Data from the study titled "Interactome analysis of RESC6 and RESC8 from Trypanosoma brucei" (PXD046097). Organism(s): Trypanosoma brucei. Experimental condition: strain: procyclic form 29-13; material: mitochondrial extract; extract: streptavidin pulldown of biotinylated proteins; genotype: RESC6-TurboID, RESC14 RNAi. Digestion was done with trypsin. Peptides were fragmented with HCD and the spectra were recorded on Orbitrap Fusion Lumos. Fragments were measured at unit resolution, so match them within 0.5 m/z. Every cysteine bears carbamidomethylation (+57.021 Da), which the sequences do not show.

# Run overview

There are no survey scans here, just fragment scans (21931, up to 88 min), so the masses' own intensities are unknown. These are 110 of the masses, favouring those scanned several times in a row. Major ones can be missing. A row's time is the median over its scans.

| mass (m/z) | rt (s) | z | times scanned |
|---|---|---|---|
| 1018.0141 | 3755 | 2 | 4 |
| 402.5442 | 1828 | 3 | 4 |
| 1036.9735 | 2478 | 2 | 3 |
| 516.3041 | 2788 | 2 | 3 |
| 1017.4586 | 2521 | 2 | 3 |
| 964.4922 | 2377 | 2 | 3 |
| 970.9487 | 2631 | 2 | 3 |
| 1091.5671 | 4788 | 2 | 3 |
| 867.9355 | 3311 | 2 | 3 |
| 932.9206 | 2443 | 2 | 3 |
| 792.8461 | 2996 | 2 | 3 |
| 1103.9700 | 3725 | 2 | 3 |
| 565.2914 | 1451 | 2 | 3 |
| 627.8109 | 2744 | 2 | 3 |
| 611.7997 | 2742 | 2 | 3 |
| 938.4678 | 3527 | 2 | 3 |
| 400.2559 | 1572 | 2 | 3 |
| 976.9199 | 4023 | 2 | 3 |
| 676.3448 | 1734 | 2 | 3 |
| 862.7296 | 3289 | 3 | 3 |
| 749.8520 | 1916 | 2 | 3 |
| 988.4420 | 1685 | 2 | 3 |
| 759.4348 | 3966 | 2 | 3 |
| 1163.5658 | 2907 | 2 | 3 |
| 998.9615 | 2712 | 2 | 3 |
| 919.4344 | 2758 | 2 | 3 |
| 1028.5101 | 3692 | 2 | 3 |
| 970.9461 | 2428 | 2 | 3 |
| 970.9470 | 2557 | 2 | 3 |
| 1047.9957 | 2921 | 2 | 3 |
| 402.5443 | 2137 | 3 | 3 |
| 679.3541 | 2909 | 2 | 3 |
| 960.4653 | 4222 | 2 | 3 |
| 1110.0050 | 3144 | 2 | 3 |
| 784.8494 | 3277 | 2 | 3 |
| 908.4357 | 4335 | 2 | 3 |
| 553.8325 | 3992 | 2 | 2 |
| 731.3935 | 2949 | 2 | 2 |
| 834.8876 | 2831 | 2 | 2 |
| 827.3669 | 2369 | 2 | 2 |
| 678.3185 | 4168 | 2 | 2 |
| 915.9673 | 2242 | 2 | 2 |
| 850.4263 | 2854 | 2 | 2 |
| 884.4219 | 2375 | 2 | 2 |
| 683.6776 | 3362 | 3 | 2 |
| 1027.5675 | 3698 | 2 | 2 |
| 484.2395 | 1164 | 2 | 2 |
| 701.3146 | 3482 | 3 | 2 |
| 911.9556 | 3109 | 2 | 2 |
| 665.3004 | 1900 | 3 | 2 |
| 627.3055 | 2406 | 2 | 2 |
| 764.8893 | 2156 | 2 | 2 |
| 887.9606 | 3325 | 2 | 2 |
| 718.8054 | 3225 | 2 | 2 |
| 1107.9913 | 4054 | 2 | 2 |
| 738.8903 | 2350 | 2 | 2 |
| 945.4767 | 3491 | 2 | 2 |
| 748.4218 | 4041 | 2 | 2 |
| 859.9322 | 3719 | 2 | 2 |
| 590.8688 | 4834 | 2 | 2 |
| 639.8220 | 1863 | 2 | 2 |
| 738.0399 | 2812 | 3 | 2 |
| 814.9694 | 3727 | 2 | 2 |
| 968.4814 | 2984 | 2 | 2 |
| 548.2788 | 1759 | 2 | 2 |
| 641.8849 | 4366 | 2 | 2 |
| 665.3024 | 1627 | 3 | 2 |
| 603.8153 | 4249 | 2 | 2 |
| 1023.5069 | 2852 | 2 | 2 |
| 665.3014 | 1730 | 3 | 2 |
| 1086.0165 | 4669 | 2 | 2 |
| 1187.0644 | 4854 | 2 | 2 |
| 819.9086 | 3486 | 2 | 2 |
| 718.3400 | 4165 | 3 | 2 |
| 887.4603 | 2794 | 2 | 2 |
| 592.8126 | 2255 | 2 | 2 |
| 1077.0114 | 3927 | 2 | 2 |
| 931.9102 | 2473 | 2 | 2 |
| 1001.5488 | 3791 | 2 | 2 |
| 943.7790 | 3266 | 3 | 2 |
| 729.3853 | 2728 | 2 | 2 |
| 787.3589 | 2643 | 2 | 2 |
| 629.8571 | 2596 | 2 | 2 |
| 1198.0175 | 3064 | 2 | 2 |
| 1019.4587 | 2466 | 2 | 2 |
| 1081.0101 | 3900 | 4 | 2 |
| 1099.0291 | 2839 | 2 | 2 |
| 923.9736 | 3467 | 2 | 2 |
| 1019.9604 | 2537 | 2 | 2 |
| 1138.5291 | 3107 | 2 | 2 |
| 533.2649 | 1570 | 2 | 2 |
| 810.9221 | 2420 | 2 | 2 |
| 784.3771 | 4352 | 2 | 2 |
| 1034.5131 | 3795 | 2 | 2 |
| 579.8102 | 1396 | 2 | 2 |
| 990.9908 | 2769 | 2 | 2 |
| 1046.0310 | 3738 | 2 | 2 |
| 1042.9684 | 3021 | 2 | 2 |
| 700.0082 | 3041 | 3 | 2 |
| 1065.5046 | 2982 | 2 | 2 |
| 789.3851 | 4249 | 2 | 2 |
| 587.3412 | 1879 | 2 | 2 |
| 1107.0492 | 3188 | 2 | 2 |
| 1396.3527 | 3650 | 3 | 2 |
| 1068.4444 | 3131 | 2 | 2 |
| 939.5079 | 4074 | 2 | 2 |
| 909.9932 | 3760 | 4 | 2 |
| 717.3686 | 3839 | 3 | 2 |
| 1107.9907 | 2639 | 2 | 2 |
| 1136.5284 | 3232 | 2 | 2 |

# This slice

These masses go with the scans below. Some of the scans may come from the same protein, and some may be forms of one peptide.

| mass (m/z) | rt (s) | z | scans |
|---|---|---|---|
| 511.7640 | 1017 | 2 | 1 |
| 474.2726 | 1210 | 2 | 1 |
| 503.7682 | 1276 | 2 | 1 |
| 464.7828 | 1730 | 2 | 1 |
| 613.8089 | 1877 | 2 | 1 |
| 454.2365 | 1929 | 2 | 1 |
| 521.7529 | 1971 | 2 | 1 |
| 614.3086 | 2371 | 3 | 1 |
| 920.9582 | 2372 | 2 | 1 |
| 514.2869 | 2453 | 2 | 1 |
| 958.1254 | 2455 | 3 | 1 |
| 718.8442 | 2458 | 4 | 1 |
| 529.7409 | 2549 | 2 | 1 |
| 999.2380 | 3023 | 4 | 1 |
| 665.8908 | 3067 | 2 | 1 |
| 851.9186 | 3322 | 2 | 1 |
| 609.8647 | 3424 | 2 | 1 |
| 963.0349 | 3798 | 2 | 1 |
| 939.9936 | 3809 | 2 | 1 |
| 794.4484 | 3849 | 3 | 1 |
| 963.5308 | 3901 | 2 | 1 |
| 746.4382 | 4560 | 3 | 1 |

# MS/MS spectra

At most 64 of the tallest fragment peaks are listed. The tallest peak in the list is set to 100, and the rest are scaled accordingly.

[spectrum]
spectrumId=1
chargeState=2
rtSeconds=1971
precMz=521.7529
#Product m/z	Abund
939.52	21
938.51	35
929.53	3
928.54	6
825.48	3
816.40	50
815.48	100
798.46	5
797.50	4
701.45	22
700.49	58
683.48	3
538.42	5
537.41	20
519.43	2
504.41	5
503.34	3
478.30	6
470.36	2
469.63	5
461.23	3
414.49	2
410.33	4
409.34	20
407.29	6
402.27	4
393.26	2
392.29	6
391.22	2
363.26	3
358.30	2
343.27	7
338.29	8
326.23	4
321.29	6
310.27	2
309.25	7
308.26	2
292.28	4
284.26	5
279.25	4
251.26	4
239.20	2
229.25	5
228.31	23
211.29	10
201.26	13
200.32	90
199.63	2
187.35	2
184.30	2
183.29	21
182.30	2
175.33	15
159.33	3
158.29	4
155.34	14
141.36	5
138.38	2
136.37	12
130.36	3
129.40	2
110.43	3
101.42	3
Sequences that fit:
  NLDYQAYR [99%]
Source protein: thioredoxin-dependent peroxiredoxin (Tb08.26N11.460, D6XKT6)
Ion assignments:
815.48  y6
200.32  a2
700.49  y5
816.40  y6 isotope
228.31  b2
701.45  y5 isotope
409.34  y3
537.41  y4
175.33  y1
136.37  imm(Y)
211.29  b2-NH3
338.29  y2
343.27  b3
321.29  y2-NH3
478.30  a4
928.54  y7
392.29  y3-NH3
538.42  y4 isotope
798.46  y6-NH3
797.50  y6-H2O
326.23  b3-NH3
410.33  y3 isotope
158.29  y1-NH3
929.53  y7 isotope
683.48  y5-NH3

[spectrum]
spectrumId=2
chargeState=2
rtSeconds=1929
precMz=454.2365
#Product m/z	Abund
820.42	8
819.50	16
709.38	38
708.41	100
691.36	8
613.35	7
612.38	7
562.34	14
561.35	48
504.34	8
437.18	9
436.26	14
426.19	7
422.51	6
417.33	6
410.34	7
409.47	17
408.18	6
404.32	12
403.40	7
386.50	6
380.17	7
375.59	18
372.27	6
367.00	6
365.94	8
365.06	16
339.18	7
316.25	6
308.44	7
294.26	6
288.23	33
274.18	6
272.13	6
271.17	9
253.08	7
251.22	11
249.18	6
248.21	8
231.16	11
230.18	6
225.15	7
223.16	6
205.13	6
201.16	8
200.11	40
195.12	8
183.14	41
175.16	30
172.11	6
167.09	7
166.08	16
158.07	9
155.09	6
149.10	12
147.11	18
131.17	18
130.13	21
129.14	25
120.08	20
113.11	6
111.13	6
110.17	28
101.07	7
Sequences that fit:
  AQFGSELR [99%]
Source protein: Long-chain-fatty acid-CoA ligase protein, putative (Tb11.02.2070, Q385W8)
Ion assignments:
708.41  y6
561.35  y5
183.14  b2-NH3
200.11  b2
709.38  y6 isotope
288.23  y2
175.16  y1
120.08  imm(F)
819.50  y7-NH3
562.34  y5 isotope
404.32  b4
158.07  y1-NH3
271.17  y2-NH3
691.36  y6-NH3
504.34  y4
820.42  y7-NH3 isotope
172.11  a2
417.33  y3

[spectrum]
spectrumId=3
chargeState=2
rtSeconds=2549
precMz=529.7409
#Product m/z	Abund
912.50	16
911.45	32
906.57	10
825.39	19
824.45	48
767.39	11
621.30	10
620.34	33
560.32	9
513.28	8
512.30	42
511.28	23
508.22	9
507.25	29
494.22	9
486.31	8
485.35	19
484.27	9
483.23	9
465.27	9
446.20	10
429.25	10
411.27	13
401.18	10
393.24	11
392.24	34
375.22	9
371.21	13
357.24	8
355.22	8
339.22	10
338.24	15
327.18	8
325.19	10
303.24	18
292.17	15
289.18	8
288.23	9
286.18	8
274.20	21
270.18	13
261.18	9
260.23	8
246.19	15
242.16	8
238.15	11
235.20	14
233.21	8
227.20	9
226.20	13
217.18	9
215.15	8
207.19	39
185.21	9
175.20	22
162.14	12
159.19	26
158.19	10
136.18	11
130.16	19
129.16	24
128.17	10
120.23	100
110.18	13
Sequences that fit:
  FSGFIDCGR [99%]
Source protein: Neomycin phosphotranferase (Tb427.BES129.1, B3GVE8)
Ion assignments:
824.45  y7
207.19  a2
392.24  y3
620.34  y5
911.45  y8
507.25  y4
175.20  y1
274.20  b3-H2O
825.39  y7 isotope
912.50  y8 isotope
292.17  b3
235.20  b2
767.39  y6
393.24  y3 isotope
158.19  y1-NH3
621.30  y5 isotope
217.18  b2-H2O
375.22  y3-NH3 or y6-H2O++
508.22  y4 isotope
215.15  y2-NH3

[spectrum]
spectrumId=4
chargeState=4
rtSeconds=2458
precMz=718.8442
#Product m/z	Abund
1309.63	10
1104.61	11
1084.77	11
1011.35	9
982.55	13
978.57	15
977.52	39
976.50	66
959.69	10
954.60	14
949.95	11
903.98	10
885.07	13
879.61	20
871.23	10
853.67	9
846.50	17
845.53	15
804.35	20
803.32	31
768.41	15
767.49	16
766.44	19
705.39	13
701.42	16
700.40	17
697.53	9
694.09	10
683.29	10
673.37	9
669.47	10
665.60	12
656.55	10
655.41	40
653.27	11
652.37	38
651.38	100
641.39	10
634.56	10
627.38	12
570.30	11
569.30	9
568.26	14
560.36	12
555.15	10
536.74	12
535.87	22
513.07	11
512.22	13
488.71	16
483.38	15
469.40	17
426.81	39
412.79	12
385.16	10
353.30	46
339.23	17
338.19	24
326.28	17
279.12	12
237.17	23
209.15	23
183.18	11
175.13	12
Sequences that fit:
  HVDESHFLTTTHEAYKPIDPSEYR [99%]
Source protein: Microtubule-associated protein 2 (Tb10.v4.0052, Q4FKN8)
Ion assignments:
651.38  y5
976.50  y8
353.30  b6++
977.52  y8 isotope
426.81  b7++
652.37  y5 isotope
803.32  b14++ or y13++
338.19  y2
237.17  b2
209.15  a2
879.61  y7 or y22+++
766.44  y6
326.28  y5++
483.38  b8++
568.26  b5
954.60  y16++
885.07  b15++
705.39  b6
175.13  y1
1084.77  y18++
1104.61  y9
903.98  y15++
1011.35  y17++
853.67  y14++

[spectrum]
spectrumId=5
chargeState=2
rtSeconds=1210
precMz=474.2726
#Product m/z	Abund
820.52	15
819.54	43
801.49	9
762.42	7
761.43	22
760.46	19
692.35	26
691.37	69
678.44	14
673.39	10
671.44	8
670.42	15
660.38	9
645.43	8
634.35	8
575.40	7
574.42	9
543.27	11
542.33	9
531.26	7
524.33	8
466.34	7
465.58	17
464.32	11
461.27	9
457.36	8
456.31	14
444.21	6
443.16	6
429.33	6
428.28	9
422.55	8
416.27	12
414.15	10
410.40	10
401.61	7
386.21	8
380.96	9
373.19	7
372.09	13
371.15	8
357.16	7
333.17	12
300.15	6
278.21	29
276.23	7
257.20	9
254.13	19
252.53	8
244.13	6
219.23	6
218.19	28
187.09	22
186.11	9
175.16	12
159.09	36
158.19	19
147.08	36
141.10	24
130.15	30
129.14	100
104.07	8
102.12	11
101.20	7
Sequences that fit:
  KKGGLGEMK [99%]
Source protein: thioredoxin-dependent peroxiredoxin (Tb08.26N11.460, D6XKT6)
Ion assignments:
129.14  y1-H2O
691.37  y7
819.54  y8
147.08  y1
278.21  y2
692.35  y7 isotope
465.58  parent-H2O++
820.52  y8 isotope
670.42  b7
456.31  a5
464.32  y4
410.40  y8++
673.39  y7-H2O
257.20  b2
801.49  b8
104.07  imm(M)
671.44  b7 isotope
524.33  b6-NH3
371.15  b4
634.35  y6
101.20  a1

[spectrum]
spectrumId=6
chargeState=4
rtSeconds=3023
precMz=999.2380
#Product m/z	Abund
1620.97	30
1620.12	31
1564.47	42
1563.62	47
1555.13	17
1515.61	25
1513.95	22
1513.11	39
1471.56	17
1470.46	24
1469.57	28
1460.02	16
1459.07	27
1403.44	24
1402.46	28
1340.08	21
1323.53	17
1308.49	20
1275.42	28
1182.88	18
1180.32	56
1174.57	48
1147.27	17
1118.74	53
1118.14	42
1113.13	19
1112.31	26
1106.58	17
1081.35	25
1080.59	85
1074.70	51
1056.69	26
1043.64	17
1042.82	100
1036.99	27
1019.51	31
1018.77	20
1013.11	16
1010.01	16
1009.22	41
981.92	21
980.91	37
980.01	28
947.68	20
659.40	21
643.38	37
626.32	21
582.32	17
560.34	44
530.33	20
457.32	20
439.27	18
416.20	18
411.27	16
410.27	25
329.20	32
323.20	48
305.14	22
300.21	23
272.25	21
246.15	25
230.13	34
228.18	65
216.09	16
Sequences that fit: no confident match

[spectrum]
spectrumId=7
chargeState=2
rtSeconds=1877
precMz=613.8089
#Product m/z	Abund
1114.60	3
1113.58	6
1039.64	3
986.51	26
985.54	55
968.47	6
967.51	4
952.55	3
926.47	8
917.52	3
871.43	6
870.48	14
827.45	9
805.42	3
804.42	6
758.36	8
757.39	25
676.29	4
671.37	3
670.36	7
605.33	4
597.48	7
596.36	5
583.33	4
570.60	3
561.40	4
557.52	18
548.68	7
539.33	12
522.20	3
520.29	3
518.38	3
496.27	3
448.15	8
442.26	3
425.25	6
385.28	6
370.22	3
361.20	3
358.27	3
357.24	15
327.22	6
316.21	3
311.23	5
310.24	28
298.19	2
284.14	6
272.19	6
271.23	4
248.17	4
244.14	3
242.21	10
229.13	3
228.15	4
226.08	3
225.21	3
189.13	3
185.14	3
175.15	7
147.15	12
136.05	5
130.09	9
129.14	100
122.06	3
Sequences that fit:
  IKDISMNDYK [99%]
Source protein: thioredoxin-dependent peroxiredoxin (Tb08.26N11.460, D6XKT6)
Ion assignments:
129.14  y1-H2O
985.54  y8
310.24  y2
986.51  y8 isotope
757.39  y6
557.52  y9++ or b5
357.24  b3
870.48  y7
147.15  y1
539.33  y4
242.21  b2
758.36  y6 isotope
1113.58  y9
871.43  y7 isotope
968.47  y8-NH3
425.25  y3
136.05  imm(Y)
967.51  y8-H2O
917.52  b8
1114.60  y9 isotope
225.21  b2-NH3
358.27  b3 isotope
522.20  y4-NH3

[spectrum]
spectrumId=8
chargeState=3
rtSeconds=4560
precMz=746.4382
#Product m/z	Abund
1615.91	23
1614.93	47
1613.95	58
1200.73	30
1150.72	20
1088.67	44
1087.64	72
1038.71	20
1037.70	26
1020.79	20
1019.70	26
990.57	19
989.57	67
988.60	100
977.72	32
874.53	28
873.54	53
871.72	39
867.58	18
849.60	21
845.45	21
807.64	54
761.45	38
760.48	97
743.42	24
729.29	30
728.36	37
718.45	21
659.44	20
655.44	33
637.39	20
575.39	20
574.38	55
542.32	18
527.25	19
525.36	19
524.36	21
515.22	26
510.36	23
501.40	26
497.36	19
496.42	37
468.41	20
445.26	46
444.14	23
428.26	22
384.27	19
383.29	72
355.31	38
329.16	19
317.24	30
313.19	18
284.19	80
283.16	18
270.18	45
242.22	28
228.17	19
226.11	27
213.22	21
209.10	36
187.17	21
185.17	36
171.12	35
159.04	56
Sequences that fit:
  LGIVIKPQSTLVDLWEQAVK [99%]
Source protein: Long-chain-fatty acid-CoA ligase protein, putative (Tb11.02.2070, Q385W8)
Ion assignments:
988.60  y8
760.48  y6
284.19  b3
1087.64  y9
383.29  b4
989.57  y8 isotope
1613.95  y14
159.04  imm(W)
574.38  y5
807.64  y14++
873.54  y7
1614.93  y14 isotope
445.26  y4
1088.67  y9 isotope
871.72  y15++
761.45  y6 isotope
496.42  b5
171.12  b2
977.72  y17++
1200.73  y10
317.24  y3
874.53  y7 isotope
1037.70  b10
1019.70  b10-H2O
743.42  y6-NH3
510.36  b10-H2O++
428.26  y4-NH3
849.60  b8
1020.79  b10-H2O isotope
1038.71  b10 isotope
1150.72  b11
575.39  y5 isotope
468.41  a5
228.17  y2-H2O
384.27  b4 isotope

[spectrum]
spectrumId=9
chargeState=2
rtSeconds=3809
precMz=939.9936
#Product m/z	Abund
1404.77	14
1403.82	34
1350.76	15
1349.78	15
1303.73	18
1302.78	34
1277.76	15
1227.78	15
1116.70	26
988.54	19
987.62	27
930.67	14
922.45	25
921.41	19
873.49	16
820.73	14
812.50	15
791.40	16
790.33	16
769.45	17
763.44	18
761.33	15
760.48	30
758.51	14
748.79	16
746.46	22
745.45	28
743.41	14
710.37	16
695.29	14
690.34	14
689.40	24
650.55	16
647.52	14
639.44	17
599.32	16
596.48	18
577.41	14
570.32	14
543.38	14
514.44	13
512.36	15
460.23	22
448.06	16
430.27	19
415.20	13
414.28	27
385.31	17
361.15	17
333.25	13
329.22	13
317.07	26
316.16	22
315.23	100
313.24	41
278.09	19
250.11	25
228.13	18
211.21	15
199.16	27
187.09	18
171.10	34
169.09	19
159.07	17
Sequences that fit:
  VVNYTWENLAFQVPAK [99%]
Source protein: ABC transporter, putative (Tb09.160.4600, Q38EU8)
Ion assignments:
315.23  y3
313.24  b3
1302.78  y11
171.10  a2
1403.82  y12
760.48  y7
745.45  b6-H2O
199.16  b2
987.62  y9
414.28  y4
1116.70  y10
689.40  y6
1303.73  y11 isotope
763.44  b6
159.07  imm(W)
873.49  y8
761.33  y7 isotope
743.41  y7-NH3
1404.77  y12 isotope
577.41  b5

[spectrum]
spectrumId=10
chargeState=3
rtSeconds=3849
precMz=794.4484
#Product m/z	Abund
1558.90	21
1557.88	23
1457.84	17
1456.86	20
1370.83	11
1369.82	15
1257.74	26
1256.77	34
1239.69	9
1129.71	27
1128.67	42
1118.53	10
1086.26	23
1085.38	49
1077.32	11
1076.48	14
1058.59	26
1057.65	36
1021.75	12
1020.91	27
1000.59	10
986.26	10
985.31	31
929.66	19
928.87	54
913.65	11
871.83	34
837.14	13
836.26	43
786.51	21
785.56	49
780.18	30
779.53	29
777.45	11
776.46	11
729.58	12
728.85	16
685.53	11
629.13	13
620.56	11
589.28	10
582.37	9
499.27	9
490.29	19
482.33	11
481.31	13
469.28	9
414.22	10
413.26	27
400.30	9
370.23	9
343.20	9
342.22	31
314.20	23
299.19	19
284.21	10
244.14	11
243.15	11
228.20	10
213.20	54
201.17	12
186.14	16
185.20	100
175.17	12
Sequences that fit:
  VIEALNALTSLQAGSKPVVWER [99%]
Source protein: Uncharacterized protein (Tb11.01.2490, Q383K7)
Ion assignments:
185.20  a2
213.20  b2
928.87  y17++
1085.38  y20++
785.56  y6
836.26  y15++
1128.67  y10
1057.65  y9
1256.77  y11
871.83  y16++
342.22  b3
985.31  y18++
779.53  y14++
413.26  b4
1020.91  y19++
1129.71  y10 isotope
1058.59  y9 isotope
1257.74  y11 isotope
1557.88  y14
314.20  a3
1558.90  y14 isotope
786.51  y6 isotope
1456.86  y13
490.29  y3
1457.84  y13 isotope
728.85  y13++
1369.82  y12
629.13  y11++
175.17  y1
685.53  y12++
1370.83  y12 isotope
913.65  y7
589.28  y4
414.22  b4 isotope
1000.59  y8
1239.69  y11-NH3

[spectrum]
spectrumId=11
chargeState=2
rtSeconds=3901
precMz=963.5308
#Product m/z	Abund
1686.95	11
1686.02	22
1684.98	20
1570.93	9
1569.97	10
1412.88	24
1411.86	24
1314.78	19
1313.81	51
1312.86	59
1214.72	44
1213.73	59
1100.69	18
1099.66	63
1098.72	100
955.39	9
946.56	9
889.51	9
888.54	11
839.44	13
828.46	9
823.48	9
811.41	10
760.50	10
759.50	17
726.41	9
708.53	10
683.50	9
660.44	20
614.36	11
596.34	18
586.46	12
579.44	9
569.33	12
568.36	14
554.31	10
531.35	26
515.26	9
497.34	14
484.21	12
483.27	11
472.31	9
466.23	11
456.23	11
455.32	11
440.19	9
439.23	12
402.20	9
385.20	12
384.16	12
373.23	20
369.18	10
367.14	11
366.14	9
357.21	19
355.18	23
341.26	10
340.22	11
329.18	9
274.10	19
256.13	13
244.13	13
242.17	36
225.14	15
Sequences that fit:
  LQN(deam)GTVVDPLEVEGTLIK [99%]
Source protein: Long-chain-fatty acid-CoA ligase protein, putative (Tb11.02.2070, Q385W8)
Ion assignments:
1098.72  y10
1099.66  y10 isotope
1213.73  y11
1312.86  y12
1313.81  y12 isotope
1214.72  y11 isotope
242.17  b2
531.35  y5
1411.86  y13
1412.88  y13 isotope
1686.02  y16 isotope
1684.98  y16
373.23  y3
660.44  y6
357.21  b3
596.34  b6-H2O
759.50  y7
225.14  b2-NH3
497.34  b5-H2O
586.46  a6
340.22  b3-NH3
614.36  b6
888.54  y8
760.50  y7 isotope
811.41  b8-NH3
1569.97  y15
515.26  b5
1570.93  y15 isotope
828.46  b8
329.18  a3

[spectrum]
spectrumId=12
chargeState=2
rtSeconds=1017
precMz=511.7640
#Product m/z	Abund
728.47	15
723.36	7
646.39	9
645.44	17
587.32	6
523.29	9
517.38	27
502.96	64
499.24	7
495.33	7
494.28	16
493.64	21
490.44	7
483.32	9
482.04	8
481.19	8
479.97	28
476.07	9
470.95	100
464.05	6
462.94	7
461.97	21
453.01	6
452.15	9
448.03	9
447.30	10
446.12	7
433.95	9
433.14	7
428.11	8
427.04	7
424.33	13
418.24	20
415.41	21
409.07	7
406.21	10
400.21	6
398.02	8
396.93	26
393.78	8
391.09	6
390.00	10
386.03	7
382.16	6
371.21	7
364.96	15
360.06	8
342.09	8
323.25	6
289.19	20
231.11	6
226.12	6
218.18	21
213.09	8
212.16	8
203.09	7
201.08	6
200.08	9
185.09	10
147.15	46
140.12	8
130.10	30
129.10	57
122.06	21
Sequences that fit:
  ETM(ox)KVEAAK [99%]
Source protein: thioredoxin-dependent peroxiredoxin (Tb08.26N11.460, D6XKT6)
Ion assignments:
502.96  parent-H2O++
129.10  y1-H2O
147.15  y1
517.38  y5
396.93  y7++
218.18  y2
289.19  y3
418.24  y4
645.44  y6
447.30  y8++
646.39  y6 isotope
200.08  y2-H2O
360.06  b3-H2O
499.24  y5-H2O
203.09  a2
587.32  b5-H2O
400.21  y4-H2O
323.25  y6++
231.11  b2

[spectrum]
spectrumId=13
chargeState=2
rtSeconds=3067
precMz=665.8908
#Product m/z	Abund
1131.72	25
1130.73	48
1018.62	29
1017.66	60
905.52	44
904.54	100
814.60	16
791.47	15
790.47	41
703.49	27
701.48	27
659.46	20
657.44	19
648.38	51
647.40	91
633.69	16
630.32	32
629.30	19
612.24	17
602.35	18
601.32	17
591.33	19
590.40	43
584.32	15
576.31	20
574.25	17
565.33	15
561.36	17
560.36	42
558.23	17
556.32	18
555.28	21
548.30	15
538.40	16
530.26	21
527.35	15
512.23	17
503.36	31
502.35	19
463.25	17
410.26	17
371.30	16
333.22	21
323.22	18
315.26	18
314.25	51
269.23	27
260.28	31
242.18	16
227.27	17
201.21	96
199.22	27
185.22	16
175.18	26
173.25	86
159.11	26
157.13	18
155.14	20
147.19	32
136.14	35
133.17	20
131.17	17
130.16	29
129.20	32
Sequences that fit:
  TVLLNSLSAVGTR [99%]
Source protein: Uncharacterized protein (Tb08.28F14.260, Q57W84)
Ion assignments:
904.54  y9
201.21  b2
173.25  a2
1017.66  y10
314.25  b3
1130.73  y11
905.52  y9 isotope
590.40  y6
790.47  y8
503.36  y5
1018.62  y10 isotope
703.49  y7
175.18  y1
1131.72  y11 isotope
333.22  y3
591.33  y6 isotope
157.13  y1-H2O
791.47  y8 isotope

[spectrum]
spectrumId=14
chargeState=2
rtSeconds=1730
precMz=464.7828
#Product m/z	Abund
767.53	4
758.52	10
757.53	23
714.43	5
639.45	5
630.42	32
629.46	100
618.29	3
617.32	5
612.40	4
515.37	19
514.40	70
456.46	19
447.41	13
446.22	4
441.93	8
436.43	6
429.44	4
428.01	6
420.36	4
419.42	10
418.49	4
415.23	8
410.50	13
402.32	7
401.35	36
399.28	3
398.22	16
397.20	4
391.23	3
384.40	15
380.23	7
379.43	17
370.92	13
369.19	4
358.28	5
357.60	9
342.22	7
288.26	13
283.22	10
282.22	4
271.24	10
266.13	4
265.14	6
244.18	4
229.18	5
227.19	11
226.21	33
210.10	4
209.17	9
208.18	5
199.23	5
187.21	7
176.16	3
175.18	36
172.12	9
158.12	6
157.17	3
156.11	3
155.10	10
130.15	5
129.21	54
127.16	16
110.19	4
Sequences that fit:
  GNKDILIR [99%]
Source protein: Long-chain-fatty acid-CoA ligase protein, putative (Tb11.02.2070, Q385W8)
Ion assignments:
629.46  y5
514.40  y4
401.35  y3
175.18  y1
630.42  y5 isotope
757.53  y6
515.37  y4 isotope
379.43  y6++
398.22  b4-NH3
384.40  y3-NH3
288.26  y2
271.24  y2-NH3
283.22  b3-NH3
758.52  y6 isotope
155.10  b2-NH3
172.12  b2
415.23  b4
402.32  y3 isotope
158.12  y1-NH3
282.22  b3-H2O
612.40  y5-NH3
397.20  b4-H2O
157.17  y1-H2O
399.28  b4-NH3 isotope

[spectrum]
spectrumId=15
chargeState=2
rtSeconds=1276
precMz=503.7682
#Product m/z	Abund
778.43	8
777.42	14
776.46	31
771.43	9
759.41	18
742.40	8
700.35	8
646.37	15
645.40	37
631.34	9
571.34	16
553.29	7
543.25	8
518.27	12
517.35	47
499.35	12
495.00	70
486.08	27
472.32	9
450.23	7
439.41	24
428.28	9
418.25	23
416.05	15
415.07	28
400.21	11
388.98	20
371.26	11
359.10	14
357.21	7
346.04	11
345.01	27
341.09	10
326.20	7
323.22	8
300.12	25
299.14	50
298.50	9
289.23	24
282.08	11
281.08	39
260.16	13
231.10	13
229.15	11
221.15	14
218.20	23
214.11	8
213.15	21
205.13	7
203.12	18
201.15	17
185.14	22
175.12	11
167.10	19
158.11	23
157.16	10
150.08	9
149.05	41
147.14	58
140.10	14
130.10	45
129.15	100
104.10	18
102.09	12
Relative to scan 12, this peptide measures about 15.99 Da lighter. Shared peaks include scan 12's b2, y1, y2, y3, y4, y5, y6 and y6++. Moved by the same mass, divided by the ion's charge: scan 12's y7++ to 388.98, y8++ to 439.41.
Sequences that fit:
  ETMKVEAAK [99%]
Source protein: thioredoxin-dependent peroxiredoxin (Tb08.26N11.460, D6XKT6)
Ion assignments:
129.15  y1-H2O
495.00  parent-H2O++
147.14  y1
517.35  y5
645.40  y6
776.46  y7
439.41  y8++
289.23  y3
418.25  y4
218.20  y2
213.15  b2-H2O
388.98  y7++
203.12  a2
759.41  y7-NH3
104.10  imm(M)
571.34  b5-H2O
646.37  y6 isotope
777.42  y7 isotope
231.10  b2
102.09  a1
499.35  y5-H2O
518.27  y5 isotope
400.21  y4-H2O
472.32  b4-H2O
771.43  b7-H2O
323.22  y6++
700.35  b6-H2O

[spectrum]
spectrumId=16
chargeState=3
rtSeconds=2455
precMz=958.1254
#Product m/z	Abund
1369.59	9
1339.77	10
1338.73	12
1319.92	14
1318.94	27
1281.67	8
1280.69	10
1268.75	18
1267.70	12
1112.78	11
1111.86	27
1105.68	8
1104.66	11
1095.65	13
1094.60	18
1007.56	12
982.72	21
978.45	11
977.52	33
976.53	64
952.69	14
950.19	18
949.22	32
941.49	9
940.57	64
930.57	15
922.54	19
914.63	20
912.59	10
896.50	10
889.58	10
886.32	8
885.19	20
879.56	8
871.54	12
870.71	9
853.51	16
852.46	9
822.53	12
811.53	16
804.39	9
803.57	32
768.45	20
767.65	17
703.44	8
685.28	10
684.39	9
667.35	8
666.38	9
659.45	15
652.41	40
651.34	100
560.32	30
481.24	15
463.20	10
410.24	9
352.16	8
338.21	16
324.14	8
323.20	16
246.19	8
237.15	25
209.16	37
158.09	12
The same neutral mass as scan 4, in a different charge state and at about the same time. Shared peaks include scan 4's b2, b15++, y2, y5, y8, y9 and y14++.
Sequences that fit:
  HVDESHFLTTTHEAYKPIDPSEYR [99%]
Source protein: Microtubule-associated protein 2 (Tb10.v4.0052, Q4FKN8)
Ion assignments:
651.34  y5
976.53  y8
652.41  y5 isotope
209.16  a2
977.52  y8 isotope
949.22  b16++
803.57  b14++
1318.94  y22++
1111.86  b19++
237.15  b2
885.19  b15++
853.51  y14++
338.21  y2
481.24  b4
1338.73  y11
158.09  y1-NH3
1267.70  y10
1104.66  y9
463.20  b4-H2O
912.59  y23+++
1339.77  y11 isotope
852.46  b7
352.16  b3
879.56  y7 or y22+++
703.44  b12++
1105.68  y9 isotope

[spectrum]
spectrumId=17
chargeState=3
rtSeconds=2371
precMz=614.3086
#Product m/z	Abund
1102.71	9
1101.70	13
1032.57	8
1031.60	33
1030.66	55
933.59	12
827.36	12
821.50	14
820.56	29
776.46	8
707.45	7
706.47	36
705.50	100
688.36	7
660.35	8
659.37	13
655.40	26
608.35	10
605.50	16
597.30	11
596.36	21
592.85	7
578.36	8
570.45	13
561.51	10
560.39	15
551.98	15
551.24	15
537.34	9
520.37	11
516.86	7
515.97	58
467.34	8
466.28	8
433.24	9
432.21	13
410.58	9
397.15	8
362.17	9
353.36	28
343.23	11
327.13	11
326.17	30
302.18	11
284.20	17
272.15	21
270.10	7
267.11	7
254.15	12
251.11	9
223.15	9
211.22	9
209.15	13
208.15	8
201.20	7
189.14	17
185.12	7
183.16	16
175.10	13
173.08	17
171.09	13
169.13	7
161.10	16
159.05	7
Sequences that fit:
  STTAESYAPIDPAAYKR [99%]
Source protein: Microtubule-associated protein 2 (Tb10.v4.0052, Q4FKN8)
Ion assignments:
705.50  y6
515.97  y9++
1030.66  y9
706.47  y6 isotope
1031.60  y9 isotope
820.56  y7
353.36  y6++
272.15  b3-H2O
189.14  b2
161.10  a2
551.24  y10++
821.50  y7 isotope
1101.70  y10
171.09  b2-H2O
175.10  y1
933.59  y8
343.23  b4-H2O
520.37  y4-NH3
1102.71  y10 isotope
537.34  y4
467.34  y8++
466.28  y3
776.46  y14++

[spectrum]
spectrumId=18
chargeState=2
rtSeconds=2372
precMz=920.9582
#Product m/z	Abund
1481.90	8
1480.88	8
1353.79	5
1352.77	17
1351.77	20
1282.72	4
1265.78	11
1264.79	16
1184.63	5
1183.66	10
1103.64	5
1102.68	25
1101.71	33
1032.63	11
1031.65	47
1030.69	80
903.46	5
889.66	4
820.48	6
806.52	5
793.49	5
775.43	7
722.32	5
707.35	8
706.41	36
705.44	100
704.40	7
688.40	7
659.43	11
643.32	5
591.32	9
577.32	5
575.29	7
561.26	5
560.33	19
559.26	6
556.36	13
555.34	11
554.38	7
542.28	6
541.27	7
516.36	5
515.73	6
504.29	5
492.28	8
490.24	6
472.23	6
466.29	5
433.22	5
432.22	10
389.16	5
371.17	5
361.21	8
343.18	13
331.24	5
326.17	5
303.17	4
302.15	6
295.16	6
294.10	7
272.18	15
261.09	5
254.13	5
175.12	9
Same neutral mass as scan 17, in a different charge state and at about the same time. Shared peaks include scan 17's y1, y3, y6, y7, y9 and y10.
Sequences that fit:
  STTAESYAPIDPAAYKR [99%]
Source protein: Microtubule-associated protein 2 (Tb10.v4.0052, Q4FKN8)
Ion assignments:
705.44  y6
1030.69  y9
1031.65  y9 isotope
706.41  y6 isotope
1101.71  y10
1102.68  y10 isotope
1351.77  y12
560.33  b6-NH3
1352.77  y12 isotope
1264.79  y11
272.18  b3-H2O
343.18  b4-H2O
1265.78  y11 isotope
175.12  y1
591.32  y5-NH3
361.21  b4
1480.88  y13
1481.90  y13 isotope
688.40  y6-NH3
820.48  y7
472.23  b5-H2O
559.26  b6-H2O
490.24  b5
466.29  y3
561.26  b6-NH3 isotope
577.32  b6
722.32  b7-H2O
793.49  b8-H2O

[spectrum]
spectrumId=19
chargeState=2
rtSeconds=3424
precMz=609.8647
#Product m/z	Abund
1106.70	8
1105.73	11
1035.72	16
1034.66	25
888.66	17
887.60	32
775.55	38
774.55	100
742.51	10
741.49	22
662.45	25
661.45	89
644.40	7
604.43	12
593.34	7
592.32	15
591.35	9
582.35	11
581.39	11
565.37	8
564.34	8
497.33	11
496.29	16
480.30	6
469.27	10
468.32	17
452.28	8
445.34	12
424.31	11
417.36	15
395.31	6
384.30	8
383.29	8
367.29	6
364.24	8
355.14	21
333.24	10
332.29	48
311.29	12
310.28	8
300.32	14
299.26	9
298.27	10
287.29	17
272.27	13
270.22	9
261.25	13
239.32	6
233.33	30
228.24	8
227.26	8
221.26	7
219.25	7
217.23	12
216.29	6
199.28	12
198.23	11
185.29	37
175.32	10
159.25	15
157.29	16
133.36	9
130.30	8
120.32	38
Sequences that fit:
  IAFIIGSQLTR [99%]
Source protein: Long-chain-fatty acid-CoA ligase protein, putative (Tb11.02.2070, Q385W8)
Ion assignments:
774.55  y7
661.45  y6
332.29  b3
775.55  y7 isotope
120.32  imm(F)
185.29  b2
887.60  y8
662.45  y6 isotope
1034.66  y9
888.66  y8 isotope
1035.72  y9 isotope
157.29  a2
417.36  a4
445.34  b4
604.43  y5
1105.73  y10
175.32  y1
1106.70  y10 isotope
644.40  y6-NH3

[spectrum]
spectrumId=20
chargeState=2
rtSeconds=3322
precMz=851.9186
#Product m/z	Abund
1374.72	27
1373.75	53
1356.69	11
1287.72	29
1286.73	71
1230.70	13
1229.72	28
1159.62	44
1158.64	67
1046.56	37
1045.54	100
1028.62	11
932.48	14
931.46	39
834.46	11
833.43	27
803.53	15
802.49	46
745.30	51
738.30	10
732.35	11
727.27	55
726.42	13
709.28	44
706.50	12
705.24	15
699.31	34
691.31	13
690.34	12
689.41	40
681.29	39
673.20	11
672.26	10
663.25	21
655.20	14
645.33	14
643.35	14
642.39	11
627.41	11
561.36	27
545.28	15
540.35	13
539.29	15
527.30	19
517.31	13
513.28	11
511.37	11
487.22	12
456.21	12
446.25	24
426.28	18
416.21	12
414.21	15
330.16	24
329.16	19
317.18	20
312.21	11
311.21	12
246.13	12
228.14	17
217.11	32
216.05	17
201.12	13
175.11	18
Sequences that fit:
  TDLSGALNELQDEAAR [99%]
Source protein: Neomycin phosphotranferase (Tb427.BES129.1, B3GVE8)
Ion assignments:
1045.54  y9
1286.73  y12
1158.64  y10
1373.75  y13
802.49  y7
1159.62  y10 isotope
689.41  y6
931.46  y8
1046.56  y9 isotope
217.11  b2
1287.72  y12 isotope
1229.72  y11
561.36  y5
1374.72  y13 isotope
446.25  y4
330.16  b3
317.18  y3
527.30  b6-H2O
175.11  y1
228.14  y2-H2O
803.53  y7 isotope
545.28  b6
932.48  y8 isotope
1230.70  y11 isotope
517.31  a6
246.13  y2
456.21  b5-H2O
690.34  y6 isotope
1356.69  y13-NH3
672.26  y6-NH3

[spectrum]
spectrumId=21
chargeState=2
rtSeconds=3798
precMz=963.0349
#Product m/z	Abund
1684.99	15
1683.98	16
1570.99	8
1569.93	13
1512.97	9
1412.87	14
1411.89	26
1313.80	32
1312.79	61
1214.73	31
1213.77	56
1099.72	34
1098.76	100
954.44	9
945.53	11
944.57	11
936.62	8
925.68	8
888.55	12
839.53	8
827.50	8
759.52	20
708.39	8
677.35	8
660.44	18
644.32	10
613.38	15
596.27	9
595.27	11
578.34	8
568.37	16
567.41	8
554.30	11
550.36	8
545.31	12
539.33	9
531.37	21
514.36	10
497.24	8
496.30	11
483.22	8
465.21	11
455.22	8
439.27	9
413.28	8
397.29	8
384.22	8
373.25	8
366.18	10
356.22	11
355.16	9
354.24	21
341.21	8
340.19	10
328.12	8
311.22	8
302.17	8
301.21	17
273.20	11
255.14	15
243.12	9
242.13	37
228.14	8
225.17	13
Compared with scan 11, this peptide measures about 0.99 Da lighter. Shared peaks include scan 11's y6, y7, y8, y10, y11, y12, y13 and y15.
Sequences that fit:
  LQNGTVVDPLEVEGTLIK [99%]
Source protein: Long-chain-fatty acid-CoA ligase protein, putative (Tb11.02.2070, Q385W8)
Ion assignments:
1098.76  y10
1312.79  y12
1213.77  y11
242.13  b2
1099.72  y10 isotope
1313.80  y12 isotope
1214.73  y11 isotope
1411.89  y13
531.37  y5
759.52  y7
660.44  y6
1683.98  y16
1684.99  y16 isotope
613.38  b6
1412.87  y13 isotope
1569.93  y15
225.17  b2-NH3
888.55  y8
496.30  b5-H2O
356.22  b3
595.27  b6-H2O
514.36  b5
1512.97  y14
328.12  a3
1570.99  y15 isotope
827.50  b8
373.25  y3
413.28  b4

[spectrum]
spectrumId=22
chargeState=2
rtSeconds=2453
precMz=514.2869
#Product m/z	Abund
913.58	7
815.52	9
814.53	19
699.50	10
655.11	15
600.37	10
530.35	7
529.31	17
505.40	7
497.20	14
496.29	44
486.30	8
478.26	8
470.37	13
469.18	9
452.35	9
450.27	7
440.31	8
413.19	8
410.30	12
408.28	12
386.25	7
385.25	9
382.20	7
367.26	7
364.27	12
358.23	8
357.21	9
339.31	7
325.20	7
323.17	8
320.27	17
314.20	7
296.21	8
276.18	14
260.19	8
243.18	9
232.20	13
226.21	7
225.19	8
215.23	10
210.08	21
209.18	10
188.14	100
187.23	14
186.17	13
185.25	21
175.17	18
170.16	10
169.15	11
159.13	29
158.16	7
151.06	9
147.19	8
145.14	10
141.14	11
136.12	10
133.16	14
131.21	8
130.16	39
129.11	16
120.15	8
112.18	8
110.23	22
Sequences that fit: not identified

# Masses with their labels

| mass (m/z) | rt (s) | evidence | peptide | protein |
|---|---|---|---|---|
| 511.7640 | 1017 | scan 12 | ETM(ox)KVEAAK | Tb08.26N11.460 |
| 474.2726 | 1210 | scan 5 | KKGGLGEMK | Tb08.26N11.460 |
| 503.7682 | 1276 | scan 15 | ETMKVEAAK | Tb08.26N11.460 |
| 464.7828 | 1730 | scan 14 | GNKDILIR | Long-chain-fatty acid-CoA ligase protein, putative (Q385W8) |
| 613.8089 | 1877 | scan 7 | IKDISMNDYK | Tb08.26N11.460 |
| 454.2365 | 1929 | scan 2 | AQFGSELR | Long-chain-fatty acid-CoA ligase protein, putative (Q385W8) |
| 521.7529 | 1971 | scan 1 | NLDYQAYR | Tb08.26N11.460 |
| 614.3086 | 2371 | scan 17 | STTAESYAPIDPAAYKR | Microtubule-associated protein 2 (Q4FKN8) |
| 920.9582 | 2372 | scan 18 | STTAESYAPIDPAAYKR | Microtubule-associated protein 2 (Q4FKN8) |
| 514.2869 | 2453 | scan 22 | unknown | - |
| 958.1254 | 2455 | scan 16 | HVDESHFLTTTHEAYKPIDPSEYR | Microtubule-associated protein 2 (Q4FKN8) |
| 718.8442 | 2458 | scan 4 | HVDESHFLTTTHEAYKPIDPSEYR | Microtubule-associated protein 2 (Q4FKN8) |
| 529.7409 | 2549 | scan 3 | FSGFIDCGR | Tb427.BES129.1 |
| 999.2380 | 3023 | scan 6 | unknown | - |
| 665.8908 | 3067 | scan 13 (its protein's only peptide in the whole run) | TVLLNSLSAVGTR | Tb08.28F14.260 (rests on one peptide) |
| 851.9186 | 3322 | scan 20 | TDLSGALNELQDEAAR | Tb427.BES129.1 |
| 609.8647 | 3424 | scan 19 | IAFIIGSQLTR | Long-chain-fatty acid-CoA ligase protein, putative (Q385W8) |
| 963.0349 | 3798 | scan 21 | LQNGTVVDPLEVEGTLIK | Long-chain-fatty acid-CoA ligase protein, putative (Q385W8) |
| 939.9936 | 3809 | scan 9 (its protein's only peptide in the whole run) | VVNYTWENLAFQVPAK | ABC transporter, putative (Q38EU8) (rests on one peptide) |
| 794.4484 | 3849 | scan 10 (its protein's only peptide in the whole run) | VIEALNALTSLQAGSKPVVWER | Uncharacterized protein (Q383K7) (rests on one peptide) |
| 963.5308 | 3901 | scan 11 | LQN(deam)GTVVDPLEVEGTLIK | Long-chain-fatty acid-CoA ligase protein, putative (Q385W8) |
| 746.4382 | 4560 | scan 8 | LGIVIKPQSTLVDLWEQAVK | Long-chain-fatty acid-CoA ligase protein, putative (Q385W8) |

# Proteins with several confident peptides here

- Scans 1, 5, 7, 12 and 15: 4 peptides of thioredoxin-dependent peroxiredoxin (Tb08.26N11.460, D6XKT6). These scans cover residues 27-34, 55-64, 122-130 and 211-219 of its 226 residues.
- Scans 2, 8, 11, 14, 19 and 21: 5 peptides of Long-chain-fatty acid-CoA ligase protein, putative (Tb11.02.2070, Q385W8). These scans cover residues 50-69, 382-400 and 513-538 of its 665 residues.
- Scans 3 and 20: 2 peptides of Neomycin phosphotranferase (Tb427.BES129.1, B3GVE8). These scans cover residues 51-66 and 203-211 of its 264 residues.
- Scans 4, 16, 17 and 18: 2 peptides of Microtubule-associated protein 2 (Tb10.v4.0052, Q4FKN8). These scans cover residues 19-42 and 2231-2247 of its 4880 residues.